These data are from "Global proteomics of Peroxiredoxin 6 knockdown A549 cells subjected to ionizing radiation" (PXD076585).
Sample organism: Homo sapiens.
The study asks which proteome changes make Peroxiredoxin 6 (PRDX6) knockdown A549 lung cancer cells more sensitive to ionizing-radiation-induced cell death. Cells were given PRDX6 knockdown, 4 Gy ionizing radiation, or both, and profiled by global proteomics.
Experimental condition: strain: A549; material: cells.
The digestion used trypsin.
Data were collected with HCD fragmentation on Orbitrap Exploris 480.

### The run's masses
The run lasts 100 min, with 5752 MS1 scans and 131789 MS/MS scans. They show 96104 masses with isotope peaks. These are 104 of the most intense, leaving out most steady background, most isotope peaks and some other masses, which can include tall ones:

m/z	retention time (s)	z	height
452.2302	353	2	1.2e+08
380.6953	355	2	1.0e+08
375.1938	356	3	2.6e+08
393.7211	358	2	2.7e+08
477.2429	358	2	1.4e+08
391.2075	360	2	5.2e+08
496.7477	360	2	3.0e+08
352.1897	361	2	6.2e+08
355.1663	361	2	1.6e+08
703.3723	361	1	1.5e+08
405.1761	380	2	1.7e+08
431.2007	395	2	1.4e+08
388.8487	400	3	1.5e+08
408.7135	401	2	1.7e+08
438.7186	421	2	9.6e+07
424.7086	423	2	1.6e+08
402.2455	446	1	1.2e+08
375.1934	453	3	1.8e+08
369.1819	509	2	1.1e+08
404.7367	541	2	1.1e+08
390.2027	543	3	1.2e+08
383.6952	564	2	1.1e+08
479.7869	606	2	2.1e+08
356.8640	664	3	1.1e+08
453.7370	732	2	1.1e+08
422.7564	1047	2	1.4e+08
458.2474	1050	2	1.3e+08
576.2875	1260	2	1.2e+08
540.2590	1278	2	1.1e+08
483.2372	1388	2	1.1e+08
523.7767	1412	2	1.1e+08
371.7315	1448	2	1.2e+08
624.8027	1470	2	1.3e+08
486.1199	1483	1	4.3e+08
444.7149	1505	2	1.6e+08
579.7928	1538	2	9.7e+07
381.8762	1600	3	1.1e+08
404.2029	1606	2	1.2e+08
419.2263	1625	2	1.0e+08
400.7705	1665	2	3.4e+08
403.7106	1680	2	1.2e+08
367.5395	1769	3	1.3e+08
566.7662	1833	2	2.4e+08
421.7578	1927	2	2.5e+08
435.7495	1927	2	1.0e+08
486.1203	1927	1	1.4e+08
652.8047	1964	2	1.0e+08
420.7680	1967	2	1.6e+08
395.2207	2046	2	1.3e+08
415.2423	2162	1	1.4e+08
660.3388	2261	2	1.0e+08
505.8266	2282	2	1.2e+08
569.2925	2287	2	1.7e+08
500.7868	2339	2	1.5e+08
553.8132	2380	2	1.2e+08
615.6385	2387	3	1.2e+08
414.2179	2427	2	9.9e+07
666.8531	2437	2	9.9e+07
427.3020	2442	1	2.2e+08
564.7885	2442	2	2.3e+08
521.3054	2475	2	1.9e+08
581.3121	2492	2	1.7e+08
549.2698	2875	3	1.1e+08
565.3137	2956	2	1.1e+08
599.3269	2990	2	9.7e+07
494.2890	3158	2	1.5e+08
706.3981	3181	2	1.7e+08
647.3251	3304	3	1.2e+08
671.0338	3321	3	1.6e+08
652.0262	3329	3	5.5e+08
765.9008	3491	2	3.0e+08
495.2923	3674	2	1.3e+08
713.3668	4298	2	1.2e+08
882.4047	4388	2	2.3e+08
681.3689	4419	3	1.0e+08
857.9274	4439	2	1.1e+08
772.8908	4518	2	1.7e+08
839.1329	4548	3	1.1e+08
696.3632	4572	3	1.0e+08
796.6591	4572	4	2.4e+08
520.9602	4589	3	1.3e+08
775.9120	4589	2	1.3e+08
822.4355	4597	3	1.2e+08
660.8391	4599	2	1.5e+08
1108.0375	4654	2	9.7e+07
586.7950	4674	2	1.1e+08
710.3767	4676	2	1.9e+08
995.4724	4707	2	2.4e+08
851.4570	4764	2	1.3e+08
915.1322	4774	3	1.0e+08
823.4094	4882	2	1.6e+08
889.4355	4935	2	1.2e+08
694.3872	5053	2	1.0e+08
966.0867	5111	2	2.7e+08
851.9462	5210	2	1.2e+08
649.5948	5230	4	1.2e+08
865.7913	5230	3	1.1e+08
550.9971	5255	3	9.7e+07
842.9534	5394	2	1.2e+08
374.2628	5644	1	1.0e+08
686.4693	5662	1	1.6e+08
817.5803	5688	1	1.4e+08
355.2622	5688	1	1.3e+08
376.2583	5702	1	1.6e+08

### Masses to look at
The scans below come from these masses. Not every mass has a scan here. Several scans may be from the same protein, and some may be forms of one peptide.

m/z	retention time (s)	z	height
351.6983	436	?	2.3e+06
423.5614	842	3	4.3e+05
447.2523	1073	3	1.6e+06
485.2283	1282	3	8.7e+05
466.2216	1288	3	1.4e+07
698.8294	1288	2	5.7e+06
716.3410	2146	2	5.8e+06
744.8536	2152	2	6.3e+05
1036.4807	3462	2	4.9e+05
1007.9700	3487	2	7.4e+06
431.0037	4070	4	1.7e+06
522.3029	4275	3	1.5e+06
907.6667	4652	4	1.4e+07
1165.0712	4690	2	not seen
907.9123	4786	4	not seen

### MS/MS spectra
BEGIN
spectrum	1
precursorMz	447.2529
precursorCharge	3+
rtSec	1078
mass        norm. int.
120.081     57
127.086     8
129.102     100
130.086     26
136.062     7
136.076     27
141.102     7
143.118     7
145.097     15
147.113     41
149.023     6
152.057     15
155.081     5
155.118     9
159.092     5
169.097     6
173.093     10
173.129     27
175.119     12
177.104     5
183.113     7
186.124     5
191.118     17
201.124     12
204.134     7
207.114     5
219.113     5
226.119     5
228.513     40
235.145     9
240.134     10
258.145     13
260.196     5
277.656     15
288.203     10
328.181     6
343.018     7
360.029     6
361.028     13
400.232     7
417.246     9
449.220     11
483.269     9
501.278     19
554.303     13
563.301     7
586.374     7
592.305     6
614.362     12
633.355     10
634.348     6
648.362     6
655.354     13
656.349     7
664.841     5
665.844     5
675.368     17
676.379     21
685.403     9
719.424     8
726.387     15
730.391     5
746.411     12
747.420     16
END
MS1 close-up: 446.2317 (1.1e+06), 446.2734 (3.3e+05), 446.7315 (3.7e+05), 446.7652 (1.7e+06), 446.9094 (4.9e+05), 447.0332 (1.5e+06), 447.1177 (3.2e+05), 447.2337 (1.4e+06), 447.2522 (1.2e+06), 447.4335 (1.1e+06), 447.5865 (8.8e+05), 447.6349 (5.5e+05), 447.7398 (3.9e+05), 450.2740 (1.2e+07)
Labelled peaks: 175.119 (y1 +R) | 288.203 (y2 +L) | 417.246 (y3 +E) | 554.303 (y4 +H) | 277.656 (y4^2) | 655.354 (y5 +T) | 328.181 (y5^2) | 726.387 (y6 +A) | 400.232 (b4) | 501.278 (b5 +T) | 614.362 (b6 +L) | 685.403 (b7 +A) | 483.269 (b5-18)
Interpretation: RTAATLATHELR
Probability correct: 99%
Lower-ranked matches: none found
Source protein: Leucine-rich repeat-containing protein 47 (LRRC47, Q8N1G4)

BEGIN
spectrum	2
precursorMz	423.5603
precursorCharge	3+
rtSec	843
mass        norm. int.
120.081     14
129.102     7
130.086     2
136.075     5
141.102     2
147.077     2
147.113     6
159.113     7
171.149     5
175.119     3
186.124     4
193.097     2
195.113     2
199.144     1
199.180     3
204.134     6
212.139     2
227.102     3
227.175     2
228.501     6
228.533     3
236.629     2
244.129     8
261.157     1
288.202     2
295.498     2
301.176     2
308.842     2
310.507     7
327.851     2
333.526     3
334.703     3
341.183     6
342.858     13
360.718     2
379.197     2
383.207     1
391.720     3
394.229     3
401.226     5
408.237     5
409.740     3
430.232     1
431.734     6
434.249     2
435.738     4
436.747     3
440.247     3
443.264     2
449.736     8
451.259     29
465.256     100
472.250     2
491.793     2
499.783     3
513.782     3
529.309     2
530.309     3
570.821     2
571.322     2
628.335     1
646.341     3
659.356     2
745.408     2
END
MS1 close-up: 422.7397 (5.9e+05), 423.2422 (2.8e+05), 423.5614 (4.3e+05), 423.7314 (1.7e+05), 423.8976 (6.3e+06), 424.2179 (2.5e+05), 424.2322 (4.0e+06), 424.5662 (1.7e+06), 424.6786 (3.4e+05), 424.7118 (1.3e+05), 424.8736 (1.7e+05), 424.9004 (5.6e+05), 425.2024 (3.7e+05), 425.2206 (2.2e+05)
Labelled peaks: 147.113 (y1 +K) | 244.129 (y4^2 +DPQ) | 570.821 (y9^2) | 391.720 (b6^2) | 129.102 (y1-18) | 130.086 (y1-17) | 383.207 (b6-17^2) | 571.322 (y9^2 M+1)
Interpretation: QQQLQRDPQK
Probability correct: 45%
Lower-ranked matches: other (55%)
Source protein: RIMS-binding protein 3A (RIMBP3, Q9UFD9) (or a close relative), if the peptide is right

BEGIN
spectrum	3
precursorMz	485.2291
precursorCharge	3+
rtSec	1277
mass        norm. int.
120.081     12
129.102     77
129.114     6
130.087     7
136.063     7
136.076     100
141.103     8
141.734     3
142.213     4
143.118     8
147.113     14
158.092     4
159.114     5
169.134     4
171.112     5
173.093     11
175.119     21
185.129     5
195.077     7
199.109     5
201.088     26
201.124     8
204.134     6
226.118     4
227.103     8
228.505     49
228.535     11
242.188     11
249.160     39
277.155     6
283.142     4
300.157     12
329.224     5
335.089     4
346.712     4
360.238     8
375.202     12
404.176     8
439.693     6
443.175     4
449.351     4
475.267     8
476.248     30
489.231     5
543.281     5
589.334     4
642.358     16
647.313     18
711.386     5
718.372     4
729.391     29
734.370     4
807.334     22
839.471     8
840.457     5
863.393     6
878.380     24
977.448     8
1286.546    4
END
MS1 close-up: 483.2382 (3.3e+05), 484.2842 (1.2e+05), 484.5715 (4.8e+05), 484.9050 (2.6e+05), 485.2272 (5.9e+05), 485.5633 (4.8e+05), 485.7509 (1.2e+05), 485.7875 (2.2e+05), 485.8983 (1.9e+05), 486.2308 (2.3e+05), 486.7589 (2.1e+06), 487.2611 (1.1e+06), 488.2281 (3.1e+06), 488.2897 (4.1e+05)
Labelled peaks: 147.113 (y1 +K) | 475.267 (y3 +D[Carbamidomethyl]R) | 647.313 (y5 +GD) | 807.334 (y6 +C[Carbamidomethyl]) | 404.176 (y6^2) | 878.380 (y7 +A) | 439.693 (y7^2) | 977.448 (y8 +V) | 489.231 (y8^2) | 277.155 (b2 +YL) | 129.102 (y1-18) | 130.087 (y1-17) | 249.160 (a2) | 300.157 (int(AEV)) | 129.114 (R immonium) | 136.076 (Y immonium)
Interpretation: YLAEVAC[Carbamidomethyl]GDD[Carbamidomethyl]RK
Probability correct: 50%
Lower-ranked matches: other (50%)
Source protein: 14-3-3 protein theta (YWHAQ, P27348), if the peptide is right

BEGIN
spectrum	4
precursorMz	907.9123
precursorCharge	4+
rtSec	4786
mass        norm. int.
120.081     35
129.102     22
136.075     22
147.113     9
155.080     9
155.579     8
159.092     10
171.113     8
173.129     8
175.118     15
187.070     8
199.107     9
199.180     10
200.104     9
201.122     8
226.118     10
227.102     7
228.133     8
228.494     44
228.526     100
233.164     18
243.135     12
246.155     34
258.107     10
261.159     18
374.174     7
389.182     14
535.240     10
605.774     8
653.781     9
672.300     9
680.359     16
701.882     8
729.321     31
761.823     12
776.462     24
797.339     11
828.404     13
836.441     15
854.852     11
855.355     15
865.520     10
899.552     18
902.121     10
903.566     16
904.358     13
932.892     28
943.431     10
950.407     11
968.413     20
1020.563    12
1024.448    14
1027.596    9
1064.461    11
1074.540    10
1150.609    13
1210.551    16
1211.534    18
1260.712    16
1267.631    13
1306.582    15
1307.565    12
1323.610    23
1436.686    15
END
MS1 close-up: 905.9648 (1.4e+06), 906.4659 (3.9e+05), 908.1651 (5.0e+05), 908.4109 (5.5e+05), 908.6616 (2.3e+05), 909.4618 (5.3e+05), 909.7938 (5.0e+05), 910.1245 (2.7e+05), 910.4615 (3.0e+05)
Labelled peaks: 175.118 (y1 +R) | 246.155 (y2 +A) | 535.240 (y5 +SSD) | 672.300 (y6 +H) | 729.321 (y7 +G) | 828.404 (y8 +V) | 943.431 (y9 +D) | 1306.582 (y12 +SFE) | 653.781 (y12^2) | 761.823 (y14^2 +SE) | 797.339 (y15^2 +A) | 854.852 (y16^2 +D) | 932.892 (y18^2 +GV) | 968.413 (y19^2 +A) | 261.159 (b2 +FL) | 1210.551 (b11) | 605.774 (b11^2) | 1323.610 (b12 +L) | 1436.686 (b13 +L) | 233.164 (a2) | 228.133 (int(AGV)) | 120.081 (F immonium) | 855.355 (y16^2 M+1)
Interpretation: FLN[Deamidated]EHPGGEEVLLEQAGVDASESFEDVGHSSDAR
Probability correct: 85%
Lower-ranked matches: other (15%)
Source protein: Cytochrome b5 type B (CYB5B, O43169)

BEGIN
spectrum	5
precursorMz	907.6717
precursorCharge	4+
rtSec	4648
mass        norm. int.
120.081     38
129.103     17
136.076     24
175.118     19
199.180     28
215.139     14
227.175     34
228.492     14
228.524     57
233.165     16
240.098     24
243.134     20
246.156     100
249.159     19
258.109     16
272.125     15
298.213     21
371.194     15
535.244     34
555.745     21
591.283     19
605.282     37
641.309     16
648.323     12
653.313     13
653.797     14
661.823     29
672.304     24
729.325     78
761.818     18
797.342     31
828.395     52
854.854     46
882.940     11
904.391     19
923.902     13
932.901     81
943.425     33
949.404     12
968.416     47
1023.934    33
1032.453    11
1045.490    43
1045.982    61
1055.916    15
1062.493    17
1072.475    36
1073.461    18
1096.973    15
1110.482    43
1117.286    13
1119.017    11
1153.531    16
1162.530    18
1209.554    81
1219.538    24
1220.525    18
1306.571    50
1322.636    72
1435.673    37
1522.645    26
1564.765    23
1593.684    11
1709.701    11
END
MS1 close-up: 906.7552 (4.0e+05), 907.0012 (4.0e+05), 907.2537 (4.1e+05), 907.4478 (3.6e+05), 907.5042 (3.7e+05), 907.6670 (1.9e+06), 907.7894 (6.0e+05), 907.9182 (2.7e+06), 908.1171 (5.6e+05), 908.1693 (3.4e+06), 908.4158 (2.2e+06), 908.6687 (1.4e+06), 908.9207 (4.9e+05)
Relative to scan 4, this peptide measures about 0.96 Da lighter. Shared peaks include scan 4's y8, y9, y12, y14^2, y15^2, y16^2, y18^2 and y19^2. Moved by the same mass, divided by the ion's charge: that scan's b11^2 to 605.282, b12 to 1322.636.
Labelled peaks: 175.118 (y1 +R) | 246.156 (y2 +A) | 535.244 (y5 +SSD) | 672.304 (y6 +H) | 729.325 (y7 +G) | 828.395 (y8 +V) | 943.425 (y9 +D) | 1072.475 (y10 +E) | 1219.538 (y11 +F) | 1306.571 (y12 +S) | 653.797 (y12^2) | 1522.645 (y14 +SE) | 761.818 (y14^2) | 1593.684 (y15 +A) | 797.342 (y15^2) | 854.854 (y16^2 +D) | 904.391 (y17^2 +V) | 932.901 (y18^2 +G) | 968.416 (y19^2 +A) | 1032.453 (y20^2 +Q) | 1096.973 (y21^2 +E) | 1153.531 (y22^2 +L) | 641.309 (b5) | 1110.482 (b10) | 555.745 (b10^2) | 1209.554 (b11 +V) | 605.282 (b11^2) | 1322.636 (b12 +L) | 661.823 (b12^2) | 1564.765 (b14 +LE) | 923.902 (y18-18^2) | 1023.934 (y20-17^2) | 653.313 (b12-17^2) | 233.165 (a2) | 199.180 (int(LL-28)) | 215.139 (int(LE-28)) | 227.175 (int(LL)) | 240.098 (int(EQ-18)) | 243.134 (int(LE)) | 258.109 (int(EQ)) | 272.125 (int(GVD)) | 371.194 (int(LEQ)) | 120.081 (F immonium)
Interpretation: FLNEHPGGEEVLLEQAGVDASESFEDVGHSSDAR
Probability correct: 99%
Lower-ranked matches: none found
Source protein: Cytochrome b5 type B (CYB5B, O43169)

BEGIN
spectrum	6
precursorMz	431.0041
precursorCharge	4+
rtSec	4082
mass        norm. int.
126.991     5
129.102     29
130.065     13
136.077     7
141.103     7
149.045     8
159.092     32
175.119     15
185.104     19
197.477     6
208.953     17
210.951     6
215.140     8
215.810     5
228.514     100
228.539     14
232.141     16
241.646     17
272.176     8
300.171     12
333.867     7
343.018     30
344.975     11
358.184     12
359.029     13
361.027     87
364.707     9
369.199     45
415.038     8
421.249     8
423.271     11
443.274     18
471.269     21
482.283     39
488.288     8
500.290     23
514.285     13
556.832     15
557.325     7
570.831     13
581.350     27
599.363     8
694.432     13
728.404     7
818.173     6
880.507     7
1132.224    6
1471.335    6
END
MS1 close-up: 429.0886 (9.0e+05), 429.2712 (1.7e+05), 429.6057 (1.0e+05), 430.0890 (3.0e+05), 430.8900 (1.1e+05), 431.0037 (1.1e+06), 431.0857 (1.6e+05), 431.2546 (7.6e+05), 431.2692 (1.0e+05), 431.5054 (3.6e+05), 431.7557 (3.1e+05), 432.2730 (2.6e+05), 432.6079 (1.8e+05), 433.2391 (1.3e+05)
Labelled peaks: 175.119 (y1 +R) | 232.141 (y2 +G) | 369.199 (y3 +H) | 185.104 (y3^2) | 482.283 (y4 +I) | 241.646 (y4^2) | 581.350 (y5 +V) | 694.432 (y6 +L) | 880.507 (y7 +W) | 136.077 (b2^2 +RN) | 358.184 (b3 +S) | 471.269 (b4 +L) | 599.363 (b5 +K) | 728.404 (b6 +E) | 364.707 (b6^2) | 421.249 (b7^2 +L) | 514.285 (b8^2 +W) | 570.831 (b9^2 +L) | 443.274 (a4) | 159.092 (W immonium)
Interpretation: RNSLKELWLVIHGR
Probability correct: 99%
Lower-ranked matches: none found
Source protein: Cytochrome b5 type B (CYB5B, O43169)

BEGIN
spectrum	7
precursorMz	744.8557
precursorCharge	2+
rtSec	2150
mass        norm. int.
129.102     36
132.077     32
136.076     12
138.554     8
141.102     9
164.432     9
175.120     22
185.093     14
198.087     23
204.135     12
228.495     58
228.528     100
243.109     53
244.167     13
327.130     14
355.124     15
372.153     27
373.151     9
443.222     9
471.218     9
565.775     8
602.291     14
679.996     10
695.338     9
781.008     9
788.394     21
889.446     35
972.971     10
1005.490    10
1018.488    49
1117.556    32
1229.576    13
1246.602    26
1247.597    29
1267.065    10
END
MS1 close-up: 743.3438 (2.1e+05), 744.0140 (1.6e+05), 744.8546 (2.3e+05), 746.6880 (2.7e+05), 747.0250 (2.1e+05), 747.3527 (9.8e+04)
Labelled peaks: 175.120 (y1 +R) | 602.291 (y4 +TYY) | 788.394 (y6 +SV) | 889.446 (y7 +T) | 1018.488 (y8 +E) | 1117.556 (y9 +V) | 1246.602 (y10 +E) | 243.109 (b2 +[Carbamidomethyl]-GQ) | 372.153 (b3 +E) | 471.218 (b4 +V) | 1229.576 (y10-17) | 355.124 (b3-17) | 136.076 (Y immonium) | 1247.597 (y10 M+1)
Interpretation: [Carbamidomethyl]-GQEVETSVTYYR
Probability correct: 65%
Lower-ranked matches: other (35%)
Source protein: Cytochrome b5 type B (CYB5B, O43169), if the peptide is right

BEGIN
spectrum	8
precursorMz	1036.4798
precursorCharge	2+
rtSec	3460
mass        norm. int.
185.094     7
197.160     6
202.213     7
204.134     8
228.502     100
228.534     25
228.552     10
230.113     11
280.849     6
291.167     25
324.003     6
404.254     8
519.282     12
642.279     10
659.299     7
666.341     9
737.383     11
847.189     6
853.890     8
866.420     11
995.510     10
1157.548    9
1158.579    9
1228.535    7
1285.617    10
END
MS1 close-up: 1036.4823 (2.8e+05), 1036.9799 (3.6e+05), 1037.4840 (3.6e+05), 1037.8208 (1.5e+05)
Labelled peaks: none
Interpretation: unidentified

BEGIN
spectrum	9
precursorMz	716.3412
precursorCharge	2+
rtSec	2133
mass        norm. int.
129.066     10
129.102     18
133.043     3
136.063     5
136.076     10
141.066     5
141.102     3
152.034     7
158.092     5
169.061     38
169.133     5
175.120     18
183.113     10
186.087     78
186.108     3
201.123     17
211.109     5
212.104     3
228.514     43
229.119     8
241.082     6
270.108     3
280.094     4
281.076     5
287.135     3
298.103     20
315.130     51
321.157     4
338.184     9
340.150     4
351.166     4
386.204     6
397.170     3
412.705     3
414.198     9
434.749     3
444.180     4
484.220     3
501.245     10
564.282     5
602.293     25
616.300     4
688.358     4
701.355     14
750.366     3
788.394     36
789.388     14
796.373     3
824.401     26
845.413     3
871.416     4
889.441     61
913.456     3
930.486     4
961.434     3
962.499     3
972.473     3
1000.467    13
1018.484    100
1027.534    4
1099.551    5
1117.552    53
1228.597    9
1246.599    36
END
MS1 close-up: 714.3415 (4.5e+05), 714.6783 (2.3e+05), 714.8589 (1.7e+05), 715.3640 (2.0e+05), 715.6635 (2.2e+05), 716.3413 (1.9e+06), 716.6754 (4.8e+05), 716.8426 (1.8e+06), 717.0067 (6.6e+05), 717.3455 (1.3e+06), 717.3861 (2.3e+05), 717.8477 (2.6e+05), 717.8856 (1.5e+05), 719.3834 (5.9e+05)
Labelled peaks: 175.120 (y1 +R) | 338.184 (y2 +Y) | 501.245 (y3 +Y) | 602.293 (y4 +T) | 701.355 (y5 +V) | 788.394 (y6 +S) | 889.441 (y7 +T) | 1018.484 (y8 +E) | 1117.552 (y9 +V) | 1246.599 (y10 +E) | 186.087 (b2 +GQ) | 315.130 (b3 +E) | 414.198 (b4 +V) | 321.157 (y2-17) | 484.220 (y3-17) | 1000.467 (y8-18) | 1099.551 (y9-18) | 169.061 (b2-17) | 298.103 (b3-17) | 397.170 (b4-17) | 158.092 (a2) | 287.135 (a3) | 386.204 (a4) | 183.113 (int(VT-18)) | 201.123 (int(VT)) | 211.109 (int(EV-18)) | 229.119 (int(EV)) | 136.076 (Y immonium)
Interpretation: GQEVETSVTYYR
Probability correct: 99%
Lower-ranked matches: none found
Source protein: Cytochrome b5 type B (CYB5B, O43169)

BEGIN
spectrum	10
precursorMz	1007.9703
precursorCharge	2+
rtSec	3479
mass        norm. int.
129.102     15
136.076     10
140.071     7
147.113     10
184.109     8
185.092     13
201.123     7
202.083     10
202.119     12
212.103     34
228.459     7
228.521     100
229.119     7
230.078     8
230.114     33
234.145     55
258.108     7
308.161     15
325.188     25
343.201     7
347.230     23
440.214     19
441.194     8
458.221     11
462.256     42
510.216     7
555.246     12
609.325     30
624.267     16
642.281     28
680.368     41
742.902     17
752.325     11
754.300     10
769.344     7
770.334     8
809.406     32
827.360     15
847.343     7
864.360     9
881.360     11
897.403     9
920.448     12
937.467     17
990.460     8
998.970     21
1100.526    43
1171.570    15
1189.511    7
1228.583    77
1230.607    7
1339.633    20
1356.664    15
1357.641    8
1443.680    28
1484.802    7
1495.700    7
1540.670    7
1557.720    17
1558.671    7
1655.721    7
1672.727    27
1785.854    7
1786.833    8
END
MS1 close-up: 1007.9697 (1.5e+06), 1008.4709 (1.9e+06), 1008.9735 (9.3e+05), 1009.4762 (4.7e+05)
Labelled peaks: 147.113 (y1 +K) | 234.145 (y2 +S) | 347.230 (y3 +I) | 462.256 (y4 +D) | 609.325 (y5 +F) | 680.368 (y6 +A) | 809.406 (y7 +E) | 937.467 (y8 +Q) | 1100.526 (y9 +Y) | 1171.570 (y10 +A) | 1228.583 (y11 +G) | 1356.664 (y12 +Q) | 1443.680 (y13 +S) | 1557.720 (y14 +N) | 1672.727 (y15 +D) | 1785.854 (y16 +I) | 230.114 (b2 +QT) | 343.201 (b3 +I) | 458.221 (b4 +D) | 129.102 (y1-18) | 920.448 (y8-17) | 1339.633 (y12-17) | 1655.721 (y15-17) | 212.103 (b2-18) | 325.188 (b3-18) | 440.214 (b4-18) | 441.194 (b4-17) | 555.246 (b5-17) | 642.281 (b6-17) | 769.344 (b7-18) | 770.334 (b7-17) | 827.360 (b8-17) | 897.403 (b9-18) | 1189.511 (b11-17) | 202.119 (a2) | 998.970 (prec-18^2) | 201.123 (int(IS)) | 202.083 (int(NS)) | 229.119 (int(ID)) | 230.078 (int(DN)) | 258.108 (int(QE)) | 136.076 (Y immonium)
Interpretation: QTIDNSQGAYQEAFDISK
Probability correct: 99%
Lower-ranked matches: none found
Source protein: 14-3-3 protein theta (YWHAQ, P27348)

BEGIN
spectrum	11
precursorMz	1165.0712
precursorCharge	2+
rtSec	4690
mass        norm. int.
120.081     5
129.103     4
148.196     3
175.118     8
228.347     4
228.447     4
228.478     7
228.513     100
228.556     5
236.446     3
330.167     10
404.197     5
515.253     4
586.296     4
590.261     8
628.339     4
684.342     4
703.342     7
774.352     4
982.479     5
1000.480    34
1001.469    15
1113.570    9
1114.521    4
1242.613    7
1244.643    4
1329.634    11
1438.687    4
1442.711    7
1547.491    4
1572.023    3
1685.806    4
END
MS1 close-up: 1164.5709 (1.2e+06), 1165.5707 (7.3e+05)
Labelled peaks: 404.197 (y3 +C[Carbamidomethyl]PK) | 590.261 (y5 +AD) | 703.342 (y6 +L) | 1113.570 (y10) | 1242.613 (y11 +E) | 1442.711 (y13 +LS) | 1685.806 (y15 +N[Deamidated]Q) | 1114.521 (y20^2) | 330.167 (b3 +TLD) | 1000.480 (b9) | 1329.634 (b12 +SEI) | 129.103 (y1-18) | 982.479 (b9-18)
Interpretation: TLDLSNN[Deamidated]QLSEIPAELADC[Carbamidomethyl]PK
Probability correct: 45%
Lower-ranked matches: TLDLSNNQLSEIPAELADC[Carbamidomethyl]PK as its M+1 isotope (30%); TLDLSNNQ[Deamidated]LSEIPAELADC[Carbamidomethyl]PK (15%)
Source protein: Leucine-rich repeat-containing protein 47 (LRRC47, Q8N1G4)

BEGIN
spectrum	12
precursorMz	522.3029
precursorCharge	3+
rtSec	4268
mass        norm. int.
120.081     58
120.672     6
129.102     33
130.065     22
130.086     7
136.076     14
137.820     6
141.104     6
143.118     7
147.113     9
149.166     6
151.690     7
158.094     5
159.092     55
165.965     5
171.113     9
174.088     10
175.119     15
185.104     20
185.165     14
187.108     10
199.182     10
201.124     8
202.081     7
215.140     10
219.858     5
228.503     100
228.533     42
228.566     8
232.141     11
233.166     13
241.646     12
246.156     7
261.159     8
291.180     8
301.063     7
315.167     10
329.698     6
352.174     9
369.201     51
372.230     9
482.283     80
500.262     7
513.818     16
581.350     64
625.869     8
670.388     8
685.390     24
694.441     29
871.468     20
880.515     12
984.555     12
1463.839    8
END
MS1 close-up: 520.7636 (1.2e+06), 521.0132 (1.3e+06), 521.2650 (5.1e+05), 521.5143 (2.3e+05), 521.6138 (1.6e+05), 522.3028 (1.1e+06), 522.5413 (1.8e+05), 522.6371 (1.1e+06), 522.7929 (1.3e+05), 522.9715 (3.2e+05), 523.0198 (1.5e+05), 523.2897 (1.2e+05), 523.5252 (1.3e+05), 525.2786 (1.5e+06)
Relative to scan 6, the neutral mass is about 156.10 Da lighter. The peaks in common include that scan's y2, y3, y3^2, y4, y4^2, y5, y6 and y7. Shifted by that mass: that scan's b3 to 202.081 (b2 here), b4 to 315.167 (b3 here).
Labelled peaks: 175.119 (y1 +R) | 232.141 (y2 +G) | 369.201 (y3 +H) | 185.104 (y3^2) | 482.283 (y4 +I) | 241.646 (y4^2) | 581.350 (y5 +V) | 291.180 (y5^2) | 694.441 (y6 +L) | 880.515 (y7 +W) | 625.869 (y10^2 +KEL) | 202.081 (b2 +NS) | 315.167 (b3 +L) | 685.390 (b6 +KEL) | 871.468 (b7 +W) | 984.555 (b8 +L) | 158.094 (y1-17) | 352.174 (y3-17) | 174.088 (a2) | 201.124 (int(SL)) | 159.092 (W immonium)
Interpretation: NSLKELWLVIHGR
Probability correct: 99%
Lower-ranked matches: none found
Source protein: Cytochrome b5 type B (CYB5B, O43169)

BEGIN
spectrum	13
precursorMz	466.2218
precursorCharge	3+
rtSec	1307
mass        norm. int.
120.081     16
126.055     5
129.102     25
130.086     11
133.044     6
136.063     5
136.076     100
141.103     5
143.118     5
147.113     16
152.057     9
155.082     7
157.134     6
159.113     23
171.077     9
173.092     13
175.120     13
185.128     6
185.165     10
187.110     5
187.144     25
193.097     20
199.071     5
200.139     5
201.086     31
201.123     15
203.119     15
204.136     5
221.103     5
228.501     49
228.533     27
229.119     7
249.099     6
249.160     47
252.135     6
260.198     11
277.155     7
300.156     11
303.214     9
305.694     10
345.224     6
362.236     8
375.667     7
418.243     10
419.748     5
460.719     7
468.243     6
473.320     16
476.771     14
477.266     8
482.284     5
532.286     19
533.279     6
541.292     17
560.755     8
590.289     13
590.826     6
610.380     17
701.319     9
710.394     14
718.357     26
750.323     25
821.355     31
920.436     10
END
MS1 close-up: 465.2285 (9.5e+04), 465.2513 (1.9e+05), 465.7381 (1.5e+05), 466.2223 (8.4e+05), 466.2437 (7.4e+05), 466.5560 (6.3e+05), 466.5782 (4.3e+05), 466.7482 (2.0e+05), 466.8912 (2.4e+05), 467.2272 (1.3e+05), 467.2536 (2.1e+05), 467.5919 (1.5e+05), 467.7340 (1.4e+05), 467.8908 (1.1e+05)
Labelled peaks: 147.113 (y1 +K) | 303.214 (y2 +R) | 418.243 (y3 +D) | 590.289 (y5 +GD) | 750.323 (y6 +C[Carbamidomethyl]) | 375.667 (y6^2) | 821.355 (y7 +A) | 920.436 (y8 +V) | 460.719 (y8^2) | 560.755 (y10^2 +AE) | 277.155 (b2 +YL) | 129.102 (y1-18) | 130.086 (y1-17) | 249.160 (a2) | 300.156 (int(AEV)) | 133.044 (C(cam) immonium) | 136.076 (Y immonium)
Interpretation: YLAEVAC[Carbamidomethyl]GDDRK
Probability correct: 99%
Lower-ranked matches: none found
Source protein: 14-3-3 protein theta (YWHAQ, P27348)

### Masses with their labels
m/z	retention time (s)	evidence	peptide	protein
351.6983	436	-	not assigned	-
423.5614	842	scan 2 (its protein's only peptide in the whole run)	QQQLQRDPQK (only a guess)	RIMBP3 (or a close relative), if the peptide is right (rests on one peptide)
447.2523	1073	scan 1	RTAATLATHELR	LRRC47
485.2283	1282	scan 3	YLAEVAC[Carbamidomethyl]GDD[Carbamidomethyl]RK (uncertain)	YWHAQ, if the peptide is right
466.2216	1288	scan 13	YLAEVAC[Carbamidomethyl]GDDRK	YWHAQ
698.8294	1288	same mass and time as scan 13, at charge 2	YLAEVAC[Carbamidomethyl]GDDRK	YWHAQ
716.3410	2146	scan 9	GQEVETSVTYYR	CYB5B
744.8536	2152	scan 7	[Carbamidomethyl]-GQEVETSVTYYR (uncertain)	CYB5B, if the peptide is right
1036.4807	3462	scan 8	not assigned	-
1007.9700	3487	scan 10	QTIDNSQGAYQEAFDISK	YWHAQ
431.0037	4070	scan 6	RNSLKELWLVIHGR	CYB5B
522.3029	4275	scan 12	NSLKELWLVIHGR	CYB5B
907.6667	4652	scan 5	FLNEHPGGEEVLLEQAGVDASESFEDVGHSSDAR	CYB5B
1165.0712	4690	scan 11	TLDLSNN[Deamidated]QLSEIPAELADC[Carbamidomethyl]PK (modification uncertain)	LRRC47
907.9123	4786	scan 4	FLN[Deamidated]EHPGGEEVLLEQAGVDASESFEDVGHSSDAR	CYB5B

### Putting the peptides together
- Scans 1 and 11: 2 peptides of Leucine-rich repeat-containing protein 47 (LRRC47, Q8N1G4). These scans cover residues 206-226 and 370-381 of its 583 residues.
- Scans 4, 5, 6, 9 and 12: 4 peptides of Cytochrome b5 type B (CYB5B, O43169). These scans cover residues 17-28, 35-48 and 55-88 of its 150 residues. Scan 7 may belong here too.
- Scans 10 and 13: 2 peptides of 14-3-3 protein theta (YWHAQ, P27348). These scans cover residues 128-157 of its 245 residues. Scan 3 may belong here too.